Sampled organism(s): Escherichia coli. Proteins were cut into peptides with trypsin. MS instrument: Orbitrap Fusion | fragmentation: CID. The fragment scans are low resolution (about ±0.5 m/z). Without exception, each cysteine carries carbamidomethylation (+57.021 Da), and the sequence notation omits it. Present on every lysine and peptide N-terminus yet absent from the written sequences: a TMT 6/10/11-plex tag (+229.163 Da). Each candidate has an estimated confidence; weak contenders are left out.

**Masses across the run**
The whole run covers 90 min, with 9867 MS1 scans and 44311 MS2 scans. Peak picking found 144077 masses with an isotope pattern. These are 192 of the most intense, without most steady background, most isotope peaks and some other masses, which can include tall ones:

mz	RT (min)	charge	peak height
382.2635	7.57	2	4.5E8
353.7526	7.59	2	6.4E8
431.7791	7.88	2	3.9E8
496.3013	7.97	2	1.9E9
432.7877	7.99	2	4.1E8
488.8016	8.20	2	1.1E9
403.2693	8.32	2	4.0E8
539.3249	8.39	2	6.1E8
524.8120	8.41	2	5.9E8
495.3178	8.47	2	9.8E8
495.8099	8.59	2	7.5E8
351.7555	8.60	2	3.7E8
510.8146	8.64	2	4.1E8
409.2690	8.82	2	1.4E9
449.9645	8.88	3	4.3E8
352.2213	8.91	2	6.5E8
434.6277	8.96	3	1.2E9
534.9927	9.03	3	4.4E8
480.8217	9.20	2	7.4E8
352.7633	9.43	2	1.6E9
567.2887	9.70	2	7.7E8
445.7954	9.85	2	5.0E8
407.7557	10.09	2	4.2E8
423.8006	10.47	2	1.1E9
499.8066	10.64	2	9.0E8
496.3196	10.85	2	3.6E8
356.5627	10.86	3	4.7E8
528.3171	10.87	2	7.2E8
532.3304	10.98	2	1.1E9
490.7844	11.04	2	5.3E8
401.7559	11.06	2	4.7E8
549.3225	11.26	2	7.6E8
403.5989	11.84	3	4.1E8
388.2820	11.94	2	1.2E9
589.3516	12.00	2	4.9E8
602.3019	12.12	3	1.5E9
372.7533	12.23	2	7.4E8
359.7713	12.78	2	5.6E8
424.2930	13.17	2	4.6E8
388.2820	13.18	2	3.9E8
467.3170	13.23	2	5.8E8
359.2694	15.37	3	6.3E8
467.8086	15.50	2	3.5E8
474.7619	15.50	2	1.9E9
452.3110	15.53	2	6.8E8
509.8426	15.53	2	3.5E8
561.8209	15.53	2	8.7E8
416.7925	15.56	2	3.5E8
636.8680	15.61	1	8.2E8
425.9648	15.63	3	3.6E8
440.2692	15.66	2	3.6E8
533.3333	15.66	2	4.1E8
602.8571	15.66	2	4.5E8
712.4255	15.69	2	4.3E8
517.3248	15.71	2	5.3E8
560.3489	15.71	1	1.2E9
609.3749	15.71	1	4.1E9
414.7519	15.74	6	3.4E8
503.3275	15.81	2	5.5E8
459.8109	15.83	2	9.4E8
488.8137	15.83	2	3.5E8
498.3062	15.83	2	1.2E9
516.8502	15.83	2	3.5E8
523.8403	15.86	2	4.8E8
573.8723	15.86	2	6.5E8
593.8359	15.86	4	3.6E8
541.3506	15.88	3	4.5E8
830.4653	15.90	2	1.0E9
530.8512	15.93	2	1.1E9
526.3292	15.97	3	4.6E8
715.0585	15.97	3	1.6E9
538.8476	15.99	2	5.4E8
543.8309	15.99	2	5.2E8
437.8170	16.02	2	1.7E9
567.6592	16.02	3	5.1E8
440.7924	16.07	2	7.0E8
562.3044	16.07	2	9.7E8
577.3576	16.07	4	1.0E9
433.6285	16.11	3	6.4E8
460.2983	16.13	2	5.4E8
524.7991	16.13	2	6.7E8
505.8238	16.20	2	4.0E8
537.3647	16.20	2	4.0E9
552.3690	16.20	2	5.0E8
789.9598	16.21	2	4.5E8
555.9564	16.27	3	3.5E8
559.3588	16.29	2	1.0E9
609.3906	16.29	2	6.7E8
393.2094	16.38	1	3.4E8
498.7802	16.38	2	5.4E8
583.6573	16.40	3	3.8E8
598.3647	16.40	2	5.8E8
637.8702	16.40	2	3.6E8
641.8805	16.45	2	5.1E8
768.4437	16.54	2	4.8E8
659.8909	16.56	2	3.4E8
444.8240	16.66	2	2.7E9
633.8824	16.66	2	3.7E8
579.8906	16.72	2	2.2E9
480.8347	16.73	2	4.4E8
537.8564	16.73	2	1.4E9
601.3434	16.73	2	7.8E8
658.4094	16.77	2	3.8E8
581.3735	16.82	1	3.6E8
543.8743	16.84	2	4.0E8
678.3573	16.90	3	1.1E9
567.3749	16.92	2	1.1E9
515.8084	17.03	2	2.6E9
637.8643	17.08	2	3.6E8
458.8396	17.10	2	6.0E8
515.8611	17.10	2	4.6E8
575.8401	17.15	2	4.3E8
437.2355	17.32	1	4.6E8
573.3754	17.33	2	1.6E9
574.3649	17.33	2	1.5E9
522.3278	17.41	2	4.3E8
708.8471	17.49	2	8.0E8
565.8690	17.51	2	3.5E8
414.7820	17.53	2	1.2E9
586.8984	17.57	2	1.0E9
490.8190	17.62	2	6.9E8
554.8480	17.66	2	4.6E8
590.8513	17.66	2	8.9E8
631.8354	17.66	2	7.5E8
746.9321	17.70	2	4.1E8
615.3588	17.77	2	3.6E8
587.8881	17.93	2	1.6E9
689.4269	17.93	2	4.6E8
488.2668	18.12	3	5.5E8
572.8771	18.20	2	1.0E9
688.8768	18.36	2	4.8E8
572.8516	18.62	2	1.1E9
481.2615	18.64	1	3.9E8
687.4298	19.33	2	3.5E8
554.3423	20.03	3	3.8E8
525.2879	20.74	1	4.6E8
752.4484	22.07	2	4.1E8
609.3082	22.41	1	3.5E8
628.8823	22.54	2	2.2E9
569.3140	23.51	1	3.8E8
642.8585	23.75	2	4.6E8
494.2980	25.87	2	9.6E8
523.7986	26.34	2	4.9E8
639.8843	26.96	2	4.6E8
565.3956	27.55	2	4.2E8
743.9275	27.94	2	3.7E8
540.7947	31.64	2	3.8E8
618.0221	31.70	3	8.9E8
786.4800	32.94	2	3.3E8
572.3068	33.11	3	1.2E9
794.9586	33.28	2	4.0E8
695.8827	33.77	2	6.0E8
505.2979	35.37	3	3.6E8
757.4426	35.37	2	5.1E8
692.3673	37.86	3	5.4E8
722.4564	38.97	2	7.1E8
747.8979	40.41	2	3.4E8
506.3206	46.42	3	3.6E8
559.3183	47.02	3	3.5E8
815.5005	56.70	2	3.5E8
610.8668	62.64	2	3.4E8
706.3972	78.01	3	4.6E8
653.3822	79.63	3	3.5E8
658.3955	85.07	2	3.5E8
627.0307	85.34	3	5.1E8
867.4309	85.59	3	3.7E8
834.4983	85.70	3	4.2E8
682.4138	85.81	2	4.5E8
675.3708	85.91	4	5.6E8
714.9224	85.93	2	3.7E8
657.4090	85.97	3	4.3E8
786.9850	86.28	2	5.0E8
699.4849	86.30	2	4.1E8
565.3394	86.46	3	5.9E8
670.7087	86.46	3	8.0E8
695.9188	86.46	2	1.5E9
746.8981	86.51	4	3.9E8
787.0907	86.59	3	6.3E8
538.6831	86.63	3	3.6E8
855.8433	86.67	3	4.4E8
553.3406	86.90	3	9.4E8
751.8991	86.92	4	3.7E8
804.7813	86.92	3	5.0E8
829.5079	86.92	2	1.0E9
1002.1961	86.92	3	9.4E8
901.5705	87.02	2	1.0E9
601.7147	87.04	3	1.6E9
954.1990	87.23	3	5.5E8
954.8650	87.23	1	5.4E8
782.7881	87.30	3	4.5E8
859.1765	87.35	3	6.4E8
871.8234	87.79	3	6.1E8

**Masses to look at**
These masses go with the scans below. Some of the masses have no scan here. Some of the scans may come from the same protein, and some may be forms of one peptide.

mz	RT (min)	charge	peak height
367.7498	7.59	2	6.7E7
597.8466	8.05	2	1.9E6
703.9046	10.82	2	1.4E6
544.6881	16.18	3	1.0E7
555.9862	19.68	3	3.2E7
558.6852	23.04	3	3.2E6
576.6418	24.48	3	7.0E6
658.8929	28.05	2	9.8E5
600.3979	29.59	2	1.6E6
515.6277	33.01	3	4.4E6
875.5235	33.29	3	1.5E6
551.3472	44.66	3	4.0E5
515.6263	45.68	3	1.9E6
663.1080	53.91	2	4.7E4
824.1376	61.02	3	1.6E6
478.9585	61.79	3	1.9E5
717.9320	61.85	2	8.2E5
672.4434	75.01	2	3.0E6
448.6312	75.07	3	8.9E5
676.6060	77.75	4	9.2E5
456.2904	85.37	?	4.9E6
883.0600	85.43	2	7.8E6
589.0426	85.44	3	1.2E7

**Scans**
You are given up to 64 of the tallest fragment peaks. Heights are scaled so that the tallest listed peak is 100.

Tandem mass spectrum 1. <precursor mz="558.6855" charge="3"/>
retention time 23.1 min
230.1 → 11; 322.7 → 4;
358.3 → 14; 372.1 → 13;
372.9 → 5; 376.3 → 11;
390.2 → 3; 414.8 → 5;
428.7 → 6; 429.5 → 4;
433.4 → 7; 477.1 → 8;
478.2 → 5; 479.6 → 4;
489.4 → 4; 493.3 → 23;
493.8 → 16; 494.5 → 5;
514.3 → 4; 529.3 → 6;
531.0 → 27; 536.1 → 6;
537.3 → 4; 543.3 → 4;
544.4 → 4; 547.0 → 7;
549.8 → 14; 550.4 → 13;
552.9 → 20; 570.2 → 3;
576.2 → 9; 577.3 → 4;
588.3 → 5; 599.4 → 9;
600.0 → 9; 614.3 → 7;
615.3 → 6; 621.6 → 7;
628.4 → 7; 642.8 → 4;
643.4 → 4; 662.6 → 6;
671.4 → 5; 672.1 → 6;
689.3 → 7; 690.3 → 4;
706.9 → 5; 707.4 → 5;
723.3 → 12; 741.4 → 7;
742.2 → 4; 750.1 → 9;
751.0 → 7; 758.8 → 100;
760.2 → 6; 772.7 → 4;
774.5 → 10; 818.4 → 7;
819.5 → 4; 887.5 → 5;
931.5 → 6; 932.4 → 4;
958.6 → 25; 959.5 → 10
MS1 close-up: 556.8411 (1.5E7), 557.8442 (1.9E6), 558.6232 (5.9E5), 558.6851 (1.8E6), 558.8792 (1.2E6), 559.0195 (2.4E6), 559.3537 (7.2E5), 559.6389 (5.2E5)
Marked peaks:
390.2,y4
477.1,y5 +S
576.2,y6 +V
689.3,y7 +I
818.4,y8 +E
931.5,y9 +I
544.4,y11^2 +GV
493.3,b5^2
549.8,b6^2 +I
599.4,b7^2 +V
642.8,b8^2 +S
706.9,b10^2 +GA
372.1,y4-H2O or b3^2
552.9,p-H2O^3
577.3,y6 isotope
690.3,y7 isotope
819.5,y8 isotope
932.4,y9 isotope
Call: KGVIEIVSGASR 99%
Protein: LexA repressor (lexA, P0A7C4)

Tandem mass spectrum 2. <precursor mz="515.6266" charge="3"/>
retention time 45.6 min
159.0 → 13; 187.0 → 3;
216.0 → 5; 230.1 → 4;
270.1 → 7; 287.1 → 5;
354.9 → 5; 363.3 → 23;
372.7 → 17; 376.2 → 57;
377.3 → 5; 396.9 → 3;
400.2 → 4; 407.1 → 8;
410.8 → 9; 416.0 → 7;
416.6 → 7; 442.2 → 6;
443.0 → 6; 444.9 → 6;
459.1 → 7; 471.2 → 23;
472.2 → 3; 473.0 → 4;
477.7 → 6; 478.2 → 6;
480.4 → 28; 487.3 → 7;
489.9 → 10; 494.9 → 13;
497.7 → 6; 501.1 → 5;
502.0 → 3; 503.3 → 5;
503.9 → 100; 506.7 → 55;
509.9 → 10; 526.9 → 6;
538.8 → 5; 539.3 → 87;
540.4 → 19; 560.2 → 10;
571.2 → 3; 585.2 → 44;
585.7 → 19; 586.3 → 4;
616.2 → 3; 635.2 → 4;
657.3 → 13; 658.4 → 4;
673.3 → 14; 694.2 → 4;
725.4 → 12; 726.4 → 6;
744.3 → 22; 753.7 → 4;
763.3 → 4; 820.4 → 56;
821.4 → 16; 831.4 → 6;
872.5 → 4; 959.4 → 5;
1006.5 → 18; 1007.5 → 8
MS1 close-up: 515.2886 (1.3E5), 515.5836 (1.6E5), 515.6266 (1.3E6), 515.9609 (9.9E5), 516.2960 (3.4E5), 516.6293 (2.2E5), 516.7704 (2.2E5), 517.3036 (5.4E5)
Marked peaks:
820.4,y7
410.8,y7^2
494.9,y9^2 +AP
725.4,b5
363.3,b5^2
503.9,b8^2 +QGP
539.3,b3-H2O
560.2,b9-H2O^2
509.9,p-H2O^3
540.4,b3-H2O isotope
726.4,b5 isotope
821.4,y7 isotope
Call: ITIAPQGPEFSR 75%; alternatively anything else 25%
Protein: Oxidoreductase YdhF (ydhF, P76187), if the peptide is right

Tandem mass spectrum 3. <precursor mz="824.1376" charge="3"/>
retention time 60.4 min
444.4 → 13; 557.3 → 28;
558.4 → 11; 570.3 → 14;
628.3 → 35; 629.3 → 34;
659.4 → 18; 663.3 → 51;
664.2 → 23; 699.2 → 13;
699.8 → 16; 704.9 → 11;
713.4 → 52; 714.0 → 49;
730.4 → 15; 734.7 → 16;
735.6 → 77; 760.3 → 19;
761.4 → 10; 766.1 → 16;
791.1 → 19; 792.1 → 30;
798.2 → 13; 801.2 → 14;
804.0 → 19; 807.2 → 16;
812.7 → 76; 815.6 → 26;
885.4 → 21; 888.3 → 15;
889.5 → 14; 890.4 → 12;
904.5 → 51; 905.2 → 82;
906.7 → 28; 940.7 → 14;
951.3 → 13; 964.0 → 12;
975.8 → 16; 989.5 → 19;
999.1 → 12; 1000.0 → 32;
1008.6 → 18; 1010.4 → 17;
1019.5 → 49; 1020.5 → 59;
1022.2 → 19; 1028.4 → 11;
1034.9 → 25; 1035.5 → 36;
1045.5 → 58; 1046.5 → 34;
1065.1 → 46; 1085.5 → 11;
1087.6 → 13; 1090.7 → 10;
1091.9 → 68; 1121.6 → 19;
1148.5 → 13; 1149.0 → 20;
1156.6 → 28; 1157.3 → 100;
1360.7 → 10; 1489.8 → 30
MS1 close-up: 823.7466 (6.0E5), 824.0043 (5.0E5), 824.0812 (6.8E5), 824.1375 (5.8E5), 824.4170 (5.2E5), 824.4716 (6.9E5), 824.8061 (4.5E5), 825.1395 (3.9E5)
Marked peaks:
663.3,y6
1045.5,y10
730.4,y12^2 +GK
766.1,y13^2 +A
951.3,y16^2 +LEQ
1065.1,y18^2 +LN
570.3,b3 +LLN
812.7,b5 +LE
713.4,b9^2
904.5,b13^2
975.8,b15^2 +AA
1019.5,b16^2 +S
1149.0,b18^2 +MQ
760.3,y7-H2O
664.2,y6 isotope
761.4,y7-H2O isotope
1046.5,y10 isotope
Call: LLNLEQAGKPVADAASMQR 99%
Protein: Outer membrane protein assembly factor BamC (bamC, P0A903)

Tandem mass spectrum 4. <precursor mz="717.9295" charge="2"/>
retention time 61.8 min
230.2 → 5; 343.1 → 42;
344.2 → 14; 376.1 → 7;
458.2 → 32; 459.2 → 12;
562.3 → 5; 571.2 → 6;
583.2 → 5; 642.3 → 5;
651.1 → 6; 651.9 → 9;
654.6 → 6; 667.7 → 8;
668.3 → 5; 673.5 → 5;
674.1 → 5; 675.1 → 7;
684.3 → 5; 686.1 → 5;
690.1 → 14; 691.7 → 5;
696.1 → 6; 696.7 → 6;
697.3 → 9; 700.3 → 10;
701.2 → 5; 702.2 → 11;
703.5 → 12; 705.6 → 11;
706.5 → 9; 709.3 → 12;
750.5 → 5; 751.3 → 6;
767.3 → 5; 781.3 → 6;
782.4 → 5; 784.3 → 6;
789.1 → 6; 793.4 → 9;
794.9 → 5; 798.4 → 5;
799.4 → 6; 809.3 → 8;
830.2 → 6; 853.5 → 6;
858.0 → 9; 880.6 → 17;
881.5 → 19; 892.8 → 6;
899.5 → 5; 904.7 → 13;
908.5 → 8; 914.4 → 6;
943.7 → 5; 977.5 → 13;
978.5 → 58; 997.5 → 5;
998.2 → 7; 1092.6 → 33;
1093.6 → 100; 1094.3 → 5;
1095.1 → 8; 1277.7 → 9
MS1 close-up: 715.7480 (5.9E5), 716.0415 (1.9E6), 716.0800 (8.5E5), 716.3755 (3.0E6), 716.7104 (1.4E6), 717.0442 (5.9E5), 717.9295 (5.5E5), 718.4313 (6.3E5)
Marked peaks:
343.1,y3 +PAR
767.3,y7
977.5,y9 +PI
1092.6,y10 +D
668.3,b4
781.3,b5 +L
458.2,y4 or b2
880.6,b6 or y8
Call: IDPILVPDPAR 95%
Protein: UDP-N-acetylmuramate--L-alanine ligase (murC, P17952)

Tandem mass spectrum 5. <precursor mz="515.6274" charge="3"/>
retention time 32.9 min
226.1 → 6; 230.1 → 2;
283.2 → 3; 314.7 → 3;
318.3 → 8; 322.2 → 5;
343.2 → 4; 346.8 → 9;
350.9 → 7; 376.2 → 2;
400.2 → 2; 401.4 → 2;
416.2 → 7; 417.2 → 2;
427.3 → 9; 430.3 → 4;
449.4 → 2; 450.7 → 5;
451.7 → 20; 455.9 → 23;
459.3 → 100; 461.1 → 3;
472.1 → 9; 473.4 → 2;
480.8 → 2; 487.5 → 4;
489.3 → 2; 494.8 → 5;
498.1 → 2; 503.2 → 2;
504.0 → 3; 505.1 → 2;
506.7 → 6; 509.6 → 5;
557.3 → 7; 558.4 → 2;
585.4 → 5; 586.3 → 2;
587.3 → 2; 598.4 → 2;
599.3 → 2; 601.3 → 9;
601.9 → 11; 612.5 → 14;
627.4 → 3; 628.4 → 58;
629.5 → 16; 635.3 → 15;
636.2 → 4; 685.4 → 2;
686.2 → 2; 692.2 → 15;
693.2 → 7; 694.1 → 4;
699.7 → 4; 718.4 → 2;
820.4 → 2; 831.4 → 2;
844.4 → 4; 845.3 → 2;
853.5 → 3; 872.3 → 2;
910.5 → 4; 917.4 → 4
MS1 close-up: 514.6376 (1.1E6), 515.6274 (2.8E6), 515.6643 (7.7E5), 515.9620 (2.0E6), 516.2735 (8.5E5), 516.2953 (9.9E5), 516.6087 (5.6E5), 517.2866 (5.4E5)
Marked peaks:
635.3,y5
318.3,y5^2
692.2,y6 +G
346.8,y6^2
820.4,y7 +Q
917.4,y8 +P
459.3,y8^2
494.8,y9^2 +A
601.9,y11^2 +TI
343.2,b1 +I
557.3,b3 +TI
628.4,b4 +A
853.5,b6 +PQ
427.3,b6^2
910.5,b7 +G
455.9,b7^2
416.2,a2
558.4,b3 isotope
629.5,b4 isotope
636.2,y5 isotope
693.2,y6 isotope
Call: ITIAPQGPEFSR 98%
Protein: Oxidoreductase YdhF (ydhF, P76187)

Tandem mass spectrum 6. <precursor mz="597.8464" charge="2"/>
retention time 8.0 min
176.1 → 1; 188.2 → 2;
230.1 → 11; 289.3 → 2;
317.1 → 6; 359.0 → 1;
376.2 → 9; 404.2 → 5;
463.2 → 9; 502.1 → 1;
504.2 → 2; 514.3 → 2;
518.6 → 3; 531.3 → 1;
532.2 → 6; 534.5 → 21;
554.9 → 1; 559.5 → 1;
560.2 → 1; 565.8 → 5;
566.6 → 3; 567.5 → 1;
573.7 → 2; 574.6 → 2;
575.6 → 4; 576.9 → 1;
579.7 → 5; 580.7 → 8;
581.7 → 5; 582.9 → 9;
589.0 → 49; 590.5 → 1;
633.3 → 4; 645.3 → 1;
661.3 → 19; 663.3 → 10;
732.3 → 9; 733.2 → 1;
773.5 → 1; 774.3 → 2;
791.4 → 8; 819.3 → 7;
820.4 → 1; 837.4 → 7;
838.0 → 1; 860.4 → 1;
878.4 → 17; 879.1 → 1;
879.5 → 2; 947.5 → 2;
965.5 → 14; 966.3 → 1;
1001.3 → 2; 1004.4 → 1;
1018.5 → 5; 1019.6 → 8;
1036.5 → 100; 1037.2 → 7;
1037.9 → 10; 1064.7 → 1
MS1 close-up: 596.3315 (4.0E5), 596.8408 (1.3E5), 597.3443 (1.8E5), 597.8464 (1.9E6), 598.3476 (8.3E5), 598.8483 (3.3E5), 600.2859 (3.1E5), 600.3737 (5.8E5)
Marked peaks:
463.2,y2 +SK
534.5,y3 +A
663.3,y4 +E
878.4,y6 +SQ
317.1,b1 +S
404.2,b2 +S
532.2,b3 +Q
661.3,b4 +E
732.3,b5 +A
819.3,b6 +S
774.3,y5-NH3
633.3,a4
376.2,y1 or a2
589.0,p-H2O^2
733.2,b5 isotope
820.4,b6 isotope
Call: SSQEASK 99%
Protein: Biosynthetic arginine decarboxylase (speA, Q8XCX9)

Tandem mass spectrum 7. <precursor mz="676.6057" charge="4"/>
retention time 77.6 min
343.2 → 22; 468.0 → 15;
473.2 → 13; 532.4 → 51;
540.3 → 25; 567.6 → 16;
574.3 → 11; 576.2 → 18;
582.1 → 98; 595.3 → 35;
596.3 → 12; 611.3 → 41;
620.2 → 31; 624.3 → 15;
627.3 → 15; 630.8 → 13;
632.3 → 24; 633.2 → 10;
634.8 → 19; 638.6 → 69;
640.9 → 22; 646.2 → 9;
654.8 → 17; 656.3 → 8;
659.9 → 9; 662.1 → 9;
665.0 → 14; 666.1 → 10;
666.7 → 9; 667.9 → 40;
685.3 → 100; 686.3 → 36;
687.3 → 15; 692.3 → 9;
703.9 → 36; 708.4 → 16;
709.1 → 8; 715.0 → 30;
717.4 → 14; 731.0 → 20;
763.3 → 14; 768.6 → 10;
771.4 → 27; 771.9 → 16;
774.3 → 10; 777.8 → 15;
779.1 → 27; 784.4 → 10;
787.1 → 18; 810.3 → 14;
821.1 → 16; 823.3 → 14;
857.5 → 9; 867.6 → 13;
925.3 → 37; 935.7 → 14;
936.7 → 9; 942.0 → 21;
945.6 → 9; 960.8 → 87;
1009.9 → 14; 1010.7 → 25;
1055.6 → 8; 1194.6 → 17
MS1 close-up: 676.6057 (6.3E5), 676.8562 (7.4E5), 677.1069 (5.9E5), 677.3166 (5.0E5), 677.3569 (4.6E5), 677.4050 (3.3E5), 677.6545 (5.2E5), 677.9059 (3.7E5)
Marked peaks:
685.3,y5
343.2,y5^2
784.4,y6 +V
715.0,y13^2
771.4,y14^2 +I
821.1,y15^2 +V
942.0,y17^2 +LE
703.9,y19^3 +PE
595.3,b3 +DLH
692.3,b4 +P
468.0,b6^2 +EL
532.4,b7^2 +E
582.1,b8^2 +V
638.6,b9^2 +I
717.4,b11^2 +GT
774.3,b12^2 +N
810.3,b13^2 +A
867.6,b14^2 +D
925.3,b15^2 +D
960.8,b16^2 +A
1009.9,b17^2 +V
596.3,b3 isotope
Call: DLHPELEVIGTNADDAVPHYLR 99%
Protein: Pyridoxal phosphate phosphatase YigL (yigL, Q8X8L6)

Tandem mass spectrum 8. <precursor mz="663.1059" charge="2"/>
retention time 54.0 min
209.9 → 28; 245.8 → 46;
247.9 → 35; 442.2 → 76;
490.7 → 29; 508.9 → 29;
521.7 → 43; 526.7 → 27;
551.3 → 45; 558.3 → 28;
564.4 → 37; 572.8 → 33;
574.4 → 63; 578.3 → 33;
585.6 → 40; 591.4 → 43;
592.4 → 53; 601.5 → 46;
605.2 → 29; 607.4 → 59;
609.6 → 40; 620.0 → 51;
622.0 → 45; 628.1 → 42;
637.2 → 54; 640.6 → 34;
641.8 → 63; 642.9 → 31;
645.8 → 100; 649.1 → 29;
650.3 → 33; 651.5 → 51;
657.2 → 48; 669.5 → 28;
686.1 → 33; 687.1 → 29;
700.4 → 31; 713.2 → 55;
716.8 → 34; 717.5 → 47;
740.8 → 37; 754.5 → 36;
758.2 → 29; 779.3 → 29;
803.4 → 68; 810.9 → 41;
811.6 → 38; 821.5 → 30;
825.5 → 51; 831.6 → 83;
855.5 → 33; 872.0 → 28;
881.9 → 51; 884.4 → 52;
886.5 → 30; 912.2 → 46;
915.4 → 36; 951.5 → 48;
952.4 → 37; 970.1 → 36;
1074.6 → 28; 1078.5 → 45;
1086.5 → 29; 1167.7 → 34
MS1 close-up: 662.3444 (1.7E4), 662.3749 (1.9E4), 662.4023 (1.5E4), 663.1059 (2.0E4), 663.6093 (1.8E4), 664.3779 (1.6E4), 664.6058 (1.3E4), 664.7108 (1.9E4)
Marked peaks: nothing assigned
Call: unidentified

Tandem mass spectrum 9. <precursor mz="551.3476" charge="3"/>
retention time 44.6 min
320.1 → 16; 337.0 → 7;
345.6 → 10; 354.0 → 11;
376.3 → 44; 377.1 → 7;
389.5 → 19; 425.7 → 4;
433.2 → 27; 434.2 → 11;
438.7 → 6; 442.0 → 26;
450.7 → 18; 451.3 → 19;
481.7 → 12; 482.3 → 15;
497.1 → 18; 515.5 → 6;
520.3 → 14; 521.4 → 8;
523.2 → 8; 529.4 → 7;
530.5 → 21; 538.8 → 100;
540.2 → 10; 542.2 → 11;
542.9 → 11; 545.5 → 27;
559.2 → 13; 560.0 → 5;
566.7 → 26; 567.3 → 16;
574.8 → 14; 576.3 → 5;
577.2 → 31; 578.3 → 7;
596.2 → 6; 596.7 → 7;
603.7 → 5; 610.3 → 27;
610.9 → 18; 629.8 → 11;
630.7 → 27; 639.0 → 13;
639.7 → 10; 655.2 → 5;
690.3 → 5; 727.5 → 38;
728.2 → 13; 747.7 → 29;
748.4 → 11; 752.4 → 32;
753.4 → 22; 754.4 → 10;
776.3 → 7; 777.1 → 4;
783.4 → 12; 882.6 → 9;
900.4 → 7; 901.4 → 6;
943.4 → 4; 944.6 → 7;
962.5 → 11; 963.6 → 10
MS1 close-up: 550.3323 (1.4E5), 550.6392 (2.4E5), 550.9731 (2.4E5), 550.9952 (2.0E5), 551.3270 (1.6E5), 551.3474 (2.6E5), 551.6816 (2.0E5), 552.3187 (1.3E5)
Marked peaks:
376.3,y1 +K
433.2,y2 +G
520.3,y3 +S
577.2,y4 +G
690.3,y5 +I
900.4,y7 +PI
450.7,y7^2
542.2,b3 +PSQ
752.4,b5 +PL
962.5,b7 +PI
481.7,b7^2
538.8,b8^2 +I
610.3,b10^2 +GS
639.0,b11^2 +G
559.2,y4-H2O
944.6,b7-H2O
529.4,b8-H2O^2
545.5,p-H2O^3
377.1,y1 isotope
434.2,y2 isotope
560.0,y4-H2O isotope
578.3,y4 isotope
Call: PSQPLPIIGSGK 99%
Protein: Oxidoreductase YdhF (ydhF, P76187)

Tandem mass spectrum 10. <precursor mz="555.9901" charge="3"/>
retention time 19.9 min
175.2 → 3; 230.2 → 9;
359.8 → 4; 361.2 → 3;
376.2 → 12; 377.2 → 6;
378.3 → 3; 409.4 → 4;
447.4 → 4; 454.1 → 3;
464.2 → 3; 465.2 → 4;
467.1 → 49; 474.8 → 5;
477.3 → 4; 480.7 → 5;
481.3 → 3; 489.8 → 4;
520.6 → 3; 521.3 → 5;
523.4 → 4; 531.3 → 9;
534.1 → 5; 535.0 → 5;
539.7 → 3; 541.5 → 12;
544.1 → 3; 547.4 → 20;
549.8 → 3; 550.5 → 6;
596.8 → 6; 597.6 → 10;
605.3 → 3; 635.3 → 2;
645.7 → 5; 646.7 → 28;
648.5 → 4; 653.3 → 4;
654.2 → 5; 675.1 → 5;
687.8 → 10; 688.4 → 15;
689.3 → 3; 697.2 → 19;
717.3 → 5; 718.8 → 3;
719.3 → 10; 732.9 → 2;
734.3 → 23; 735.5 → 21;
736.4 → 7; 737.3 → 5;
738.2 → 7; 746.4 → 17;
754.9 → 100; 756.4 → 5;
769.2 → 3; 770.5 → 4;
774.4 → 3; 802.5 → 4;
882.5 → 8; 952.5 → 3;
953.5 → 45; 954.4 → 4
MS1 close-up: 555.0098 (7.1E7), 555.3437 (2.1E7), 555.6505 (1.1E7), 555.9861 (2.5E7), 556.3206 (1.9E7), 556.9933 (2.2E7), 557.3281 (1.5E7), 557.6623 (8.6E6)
Marked peaks:
175.2,y1 +R
605.3,y5
734.3,y6 +E
474.8,y8^2 +VD
361.2,b1 +M
467.1,b4^2 +KVD
531.3,b5^2 +E
596.8,b6^2 +M
646.7,b7^2 +V
697.2,b8^2 +T
746.4,b9^2 +V
687.8,b8-H2O^2
Call: MKVDEMVTVR 99%
Protein: GTP cyclohydrolase 1 (folE, P0A6T7)

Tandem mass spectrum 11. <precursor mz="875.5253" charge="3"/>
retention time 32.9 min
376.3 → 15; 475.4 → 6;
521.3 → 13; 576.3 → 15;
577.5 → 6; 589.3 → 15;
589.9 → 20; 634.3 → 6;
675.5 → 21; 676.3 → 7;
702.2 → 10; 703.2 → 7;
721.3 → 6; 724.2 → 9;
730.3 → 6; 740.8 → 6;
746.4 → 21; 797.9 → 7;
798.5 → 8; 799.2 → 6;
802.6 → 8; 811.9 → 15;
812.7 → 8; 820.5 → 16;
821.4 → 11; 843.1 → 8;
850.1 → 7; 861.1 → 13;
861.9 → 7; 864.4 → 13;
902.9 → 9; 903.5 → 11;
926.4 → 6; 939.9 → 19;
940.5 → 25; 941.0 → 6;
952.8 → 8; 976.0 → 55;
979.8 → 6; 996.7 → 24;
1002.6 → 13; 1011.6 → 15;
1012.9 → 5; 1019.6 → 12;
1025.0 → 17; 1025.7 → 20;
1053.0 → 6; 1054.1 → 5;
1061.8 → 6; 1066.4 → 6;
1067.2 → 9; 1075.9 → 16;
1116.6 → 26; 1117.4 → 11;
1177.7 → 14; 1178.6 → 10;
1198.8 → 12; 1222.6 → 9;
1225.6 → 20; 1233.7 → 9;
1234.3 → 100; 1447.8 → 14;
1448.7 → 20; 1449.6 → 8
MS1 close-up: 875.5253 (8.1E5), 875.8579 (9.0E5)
Marked peaks:
376.3,y1 +K
475.4,y2 +V
576.3,y3 +T
675.5,y4 +V
746.4,y5 +A
1002.6,y7 +QQ
1222.6,y9 +GY
1447.8,y11 +PQ
724.2,y11^2
902.9,y12^2 +K
952.8,y13^2 +V
521.3,b2 +YQ
634.3,b3 +I
721.3,b4 +S
820.5,b5 +V
1177.7,b6 +K
589.9,b6^2
730.3,b9^2 +PQG
811.9,b10^2 +Y
940.5,b12^2 +QQ
976.0,b13^2 +A
1025.0,b14^2 +V
1075.9,b15^2 +T
702.2,b8^2 or y15^3
577.5,y3 isotope
676.3,y4 isotope
1178.6,b6 isotope
Call: YQISVKPQGYQQAVTVK 99%
Protein: Outer membrane protein assembly factor BamC (bamC, P0A903)

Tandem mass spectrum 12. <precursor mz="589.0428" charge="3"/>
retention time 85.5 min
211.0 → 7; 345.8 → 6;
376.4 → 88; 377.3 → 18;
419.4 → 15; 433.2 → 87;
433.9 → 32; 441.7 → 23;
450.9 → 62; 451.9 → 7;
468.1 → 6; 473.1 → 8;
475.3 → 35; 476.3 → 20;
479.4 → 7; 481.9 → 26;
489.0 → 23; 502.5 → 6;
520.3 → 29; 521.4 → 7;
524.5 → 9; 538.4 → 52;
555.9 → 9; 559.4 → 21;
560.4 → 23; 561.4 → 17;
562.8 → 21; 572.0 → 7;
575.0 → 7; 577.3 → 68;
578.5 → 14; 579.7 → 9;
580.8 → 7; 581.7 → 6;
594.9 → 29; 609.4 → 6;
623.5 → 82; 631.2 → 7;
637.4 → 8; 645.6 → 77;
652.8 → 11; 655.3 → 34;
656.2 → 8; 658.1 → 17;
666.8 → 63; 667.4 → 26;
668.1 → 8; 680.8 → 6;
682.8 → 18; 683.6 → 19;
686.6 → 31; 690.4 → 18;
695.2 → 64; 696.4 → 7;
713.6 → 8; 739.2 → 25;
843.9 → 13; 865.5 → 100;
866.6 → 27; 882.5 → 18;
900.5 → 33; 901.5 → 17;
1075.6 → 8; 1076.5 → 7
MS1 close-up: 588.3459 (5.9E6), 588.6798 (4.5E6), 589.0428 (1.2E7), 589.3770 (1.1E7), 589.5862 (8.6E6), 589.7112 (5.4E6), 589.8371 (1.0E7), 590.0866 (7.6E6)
Compared with scan 9, this peptide measures about 113.09 Da heavier. Recurring here: scan 9's y2, y3, y4, y5, y7 and y7^2. Shifted by that mass, divided by the ion's charge: scan 9's b3 to 655.3 (b4 here), b5 to 865.5 (b6 here), b7 to 1075.6 (b8 here), b7^2 to 538.4 (b8^2 here), b8^2 to 594.9 (b9^2 here).
Marked peaks:
433.2,y2 +GK
520.3,y3 +S
577.3,y4 +G
690.4,y5 +I
345.8,y5^2
900.5,y7 +PI
450.9,y7^2
555.9,y9^2 +PL
655.3,b4
865.5,b6 +PL
481.9,b7^2 +P
1075.6,b8 +I
538.4,b8^2
594.9,b9^2 +I
623.5,b10^2 +G
666.8,b11^2 +S
695.2,b12^2 +G
882.5,y7-H2O
441.7,y7-H2O^2
637.4,b4-H2O
658.1,b11-H2O^2
686.6,b12-H2O^2
521.4,y3 isotope
578.5,y4 isotope
656.2,b4 isotope
866.6,b6 isotope
901.5,y7 isotope
1076.5,b8 isotope
Call: LPSQPLPIIGSGK 99%
Protein: Oxidoreductase YdhF (ydhF, P76187)

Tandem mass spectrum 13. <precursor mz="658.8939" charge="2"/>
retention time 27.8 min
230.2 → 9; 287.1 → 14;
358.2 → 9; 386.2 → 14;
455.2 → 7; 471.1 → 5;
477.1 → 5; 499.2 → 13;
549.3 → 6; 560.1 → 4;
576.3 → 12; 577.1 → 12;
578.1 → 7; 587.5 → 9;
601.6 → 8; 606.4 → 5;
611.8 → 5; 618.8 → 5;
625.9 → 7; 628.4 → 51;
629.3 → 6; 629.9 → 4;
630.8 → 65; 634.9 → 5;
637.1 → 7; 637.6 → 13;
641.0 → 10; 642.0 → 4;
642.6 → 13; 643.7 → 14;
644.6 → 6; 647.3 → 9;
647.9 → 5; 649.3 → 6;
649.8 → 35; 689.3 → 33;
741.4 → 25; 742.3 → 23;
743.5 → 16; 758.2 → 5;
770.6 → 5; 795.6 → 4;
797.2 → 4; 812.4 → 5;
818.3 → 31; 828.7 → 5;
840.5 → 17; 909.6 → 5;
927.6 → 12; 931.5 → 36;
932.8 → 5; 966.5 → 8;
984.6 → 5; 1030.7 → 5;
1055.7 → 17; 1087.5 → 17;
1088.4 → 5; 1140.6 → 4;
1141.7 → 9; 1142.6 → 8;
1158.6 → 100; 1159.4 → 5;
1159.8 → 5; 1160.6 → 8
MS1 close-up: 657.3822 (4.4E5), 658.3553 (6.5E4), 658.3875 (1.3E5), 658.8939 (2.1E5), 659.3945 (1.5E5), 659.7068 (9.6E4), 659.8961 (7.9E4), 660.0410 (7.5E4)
Compared with scan 1, this peptide measures about 357.26 Da lighter. The peaks in common include that scan's y5, y6, y7, y8 and y9.
Marked peaks:
477.1,y5
576.3,y6 +V
689.3,y7 +I
818.3,y8 +E
931.5,y9 +I
1030.7,y10 +V
287.1,b1 +G
386.2,b2 +V
499.2,b3 +I
628.4,b4 +E
741.4,b5 +I
840.5,b6 +V
927.6,b7 +S
984.6,b8 +G
1055.7,b9 +A
1142.6,b10 +S
230.2,y5-H2O^2
909.6,b7-H2O
966.5,b8-H2O
358.2,a2
649.8,p-H2O^2
629.3,b4 isotope
Call: GVIEIVSGASR 99%
Protein: LexA repressor (lexA, P0A7C4)

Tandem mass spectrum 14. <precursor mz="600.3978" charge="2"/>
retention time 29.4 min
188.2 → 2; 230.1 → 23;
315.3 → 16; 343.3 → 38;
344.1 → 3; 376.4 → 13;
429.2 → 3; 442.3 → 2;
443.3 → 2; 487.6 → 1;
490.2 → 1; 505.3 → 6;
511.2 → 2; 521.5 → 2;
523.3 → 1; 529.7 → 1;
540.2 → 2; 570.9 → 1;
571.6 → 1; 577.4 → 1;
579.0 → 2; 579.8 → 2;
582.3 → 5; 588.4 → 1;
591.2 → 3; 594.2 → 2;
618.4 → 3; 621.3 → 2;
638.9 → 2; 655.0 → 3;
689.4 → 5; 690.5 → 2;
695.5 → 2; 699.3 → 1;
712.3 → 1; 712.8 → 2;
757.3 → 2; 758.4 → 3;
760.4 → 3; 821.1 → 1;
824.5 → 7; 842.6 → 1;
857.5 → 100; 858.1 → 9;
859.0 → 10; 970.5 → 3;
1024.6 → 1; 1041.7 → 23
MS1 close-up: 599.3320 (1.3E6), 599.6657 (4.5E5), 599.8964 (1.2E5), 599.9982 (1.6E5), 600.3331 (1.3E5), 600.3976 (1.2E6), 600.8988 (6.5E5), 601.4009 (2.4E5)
Marked peaks:
376.4,y1 +K
505.3,y2 +E
618.4,y3 +L
689.4,y4 +A
760.4,y5 +A
857.5,y6 +P
429.2,y6^2
343.3,b1 +L
582.3,b4 +PAA
824.5,b6 +LE
315.3,a1
690.5,y4 isotope
Call: LPAALEK 95%
Protein: Outer membrane protein assembly factor BamC (bamC, P0A903) (or a close relative)

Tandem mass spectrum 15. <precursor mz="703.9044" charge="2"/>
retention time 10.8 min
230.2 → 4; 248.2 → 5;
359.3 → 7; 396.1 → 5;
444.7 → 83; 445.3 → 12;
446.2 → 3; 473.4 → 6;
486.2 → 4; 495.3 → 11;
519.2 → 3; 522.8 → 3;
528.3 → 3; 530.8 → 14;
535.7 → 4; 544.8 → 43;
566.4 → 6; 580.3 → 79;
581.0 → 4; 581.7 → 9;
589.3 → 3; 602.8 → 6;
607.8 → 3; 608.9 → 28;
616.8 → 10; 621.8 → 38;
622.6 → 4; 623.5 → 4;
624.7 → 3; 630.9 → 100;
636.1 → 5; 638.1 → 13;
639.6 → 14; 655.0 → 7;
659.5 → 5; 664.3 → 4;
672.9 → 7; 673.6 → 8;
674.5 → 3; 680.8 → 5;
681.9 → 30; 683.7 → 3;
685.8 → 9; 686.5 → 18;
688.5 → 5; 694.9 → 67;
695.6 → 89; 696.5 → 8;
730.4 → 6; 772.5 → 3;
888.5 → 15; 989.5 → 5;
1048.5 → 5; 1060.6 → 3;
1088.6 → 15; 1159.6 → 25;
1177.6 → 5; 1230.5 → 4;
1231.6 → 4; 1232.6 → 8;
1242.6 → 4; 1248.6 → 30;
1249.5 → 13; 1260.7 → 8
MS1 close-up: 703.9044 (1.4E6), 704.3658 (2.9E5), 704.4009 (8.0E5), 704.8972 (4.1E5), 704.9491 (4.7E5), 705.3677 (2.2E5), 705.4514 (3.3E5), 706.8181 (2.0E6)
Marked peaks:
248.2,y2 +TQ
519.2,y5 +TVA
1048.5,y8 +KGD
359.3,b1 +E
888.5,b4 +KGD
444.7,b4^2
989.5,b5 +T
495.3,b5^2
1088.6,b6 +V
544.8,b6^2
1159.6,b7 +A
580.3,b7^2
1260.7,b8 +T
630.9,b8^2
230.2,y2-H2O
1242.6,b8-H2O
688.5,a2
1060.6,a6
1232.6,a8
694.9,p-H2O^2
Call: EKGDTVATQ 98%
Protein: Isoaspartyl peptidase (iaaA, P37595)

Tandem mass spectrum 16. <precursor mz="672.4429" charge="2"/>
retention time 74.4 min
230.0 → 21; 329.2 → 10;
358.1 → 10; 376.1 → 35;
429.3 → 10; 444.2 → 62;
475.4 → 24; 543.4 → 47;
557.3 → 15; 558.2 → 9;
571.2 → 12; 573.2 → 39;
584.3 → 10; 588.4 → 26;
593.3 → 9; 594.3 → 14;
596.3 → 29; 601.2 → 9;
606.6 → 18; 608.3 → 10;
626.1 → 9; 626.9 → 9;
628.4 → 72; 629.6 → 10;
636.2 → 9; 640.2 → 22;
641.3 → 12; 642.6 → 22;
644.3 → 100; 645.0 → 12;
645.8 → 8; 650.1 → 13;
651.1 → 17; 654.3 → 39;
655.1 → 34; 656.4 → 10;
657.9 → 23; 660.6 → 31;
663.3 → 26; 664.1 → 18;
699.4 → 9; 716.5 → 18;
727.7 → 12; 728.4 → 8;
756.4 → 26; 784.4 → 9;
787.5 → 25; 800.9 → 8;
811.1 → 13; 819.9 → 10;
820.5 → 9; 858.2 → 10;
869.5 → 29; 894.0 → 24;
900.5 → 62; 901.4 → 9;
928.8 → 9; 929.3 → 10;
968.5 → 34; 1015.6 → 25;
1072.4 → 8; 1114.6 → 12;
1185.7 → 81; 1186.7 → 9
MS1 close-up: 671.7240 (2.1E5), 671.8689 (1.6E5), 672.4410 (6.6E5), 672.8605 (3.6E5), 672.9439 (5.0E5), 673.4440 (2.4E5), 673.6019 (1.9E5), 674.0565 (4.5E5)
Marked peaks:
376.1,y1 +K
475.4,y2 +V
588.4,y3 +L
716.5,y4 +Q
787.5,y5 +A
900.5,y6 +L
1015.6,y7 +D
329.2,b1 +V
444.2,b2 +D
557.3,b3 +L
628.4,b4 +A
756.4,b5 +Q
869.5,b6 +L
968.5,b7 +V
699.4,y4-NH3
728.4,a5
663.3,p-H2O^2
901.4,y6 isotope
Call: VDLAQLVK 99%
Protein: Biosynthetic arginine decarboxylase (speA, Q8XCX9)

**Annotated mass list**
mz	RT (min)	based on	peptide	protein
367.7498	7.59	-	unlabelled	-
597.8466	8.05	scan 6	SSQEASK	speA
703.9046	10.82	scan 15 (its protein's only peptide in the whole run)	EKGDTVATQ	iaaA (rests on one peptide)
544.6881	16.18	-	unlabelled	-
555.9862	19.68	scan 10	MKVDEMVTVR	folE
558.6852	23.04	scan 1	KGVIEIVSGASR	lexA
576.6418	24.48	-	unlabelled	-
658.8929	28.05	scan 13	GVIEIVSGASR	lexA
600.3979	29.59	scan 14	LPAALEK	bamC (or a close relative)
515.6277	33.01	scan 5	ITIAPQGPEFSR	ydhF
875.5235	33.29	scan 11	YQISVKPQGYQQAVTVK	bamC
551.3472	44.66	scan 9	PSQPLPIIGSGK	ydhF
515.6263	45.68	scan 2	ITIAPQGPEFSR (uncertain)	ydhF, if the peptide is right
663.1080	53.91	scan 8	unlabelled	-
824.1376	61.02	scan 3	LLNLEQAGKPVADAASMQR	bamC
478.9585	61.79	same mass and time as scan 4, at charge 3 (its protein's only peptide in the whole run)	IDPILVPDPAR	murC (rests on one peptide)
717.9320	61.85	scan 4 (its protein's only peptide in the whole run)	IDPILVPDPAR	murC (rests on one peptide)
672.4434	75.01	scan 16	VDLAQLVK	speA
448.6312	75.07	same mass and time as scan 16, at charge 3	VDLAQLVK	speA
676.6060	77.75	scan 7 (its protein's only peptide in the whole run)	DLHPELEVIGTNADDAVPHYLR	yigL (rests on one peptide)
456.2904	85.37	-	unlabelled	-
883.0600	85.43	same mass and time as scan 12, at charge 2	LPSQPLPIIGSGK	ydhF
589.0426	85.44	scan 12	LPSQPLPIIGSGK	ydhF

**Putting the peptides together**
- Scans 1 and 13: 2 peptides of LexA repressor (lexA, P0A7C4). These scans cover residues 53-64 of its 202 residues.
- Scans 3, 11 and 14: 3 peptides of Outer membrane protein assembly factor BamC (bamC, P0A903). These scans cover residues 161-196 and 255-261 of its 344 residues. 1 of the peptides could also come from a close relative.
- Scans 5, 9 and 12: 3 peptides of Oxidoreductase YdhF (ydhF, P76187). These scans cover residues 5-16 and 253-265 of its 298 residues. Scan 2 may belong here too.
- Scans 6 and 16: 2 peptides of Biosynthetic arginine decarboxylase (speA, Q8XCX9). These scans cover residues 28-34 and 70-77 of its 658 residues.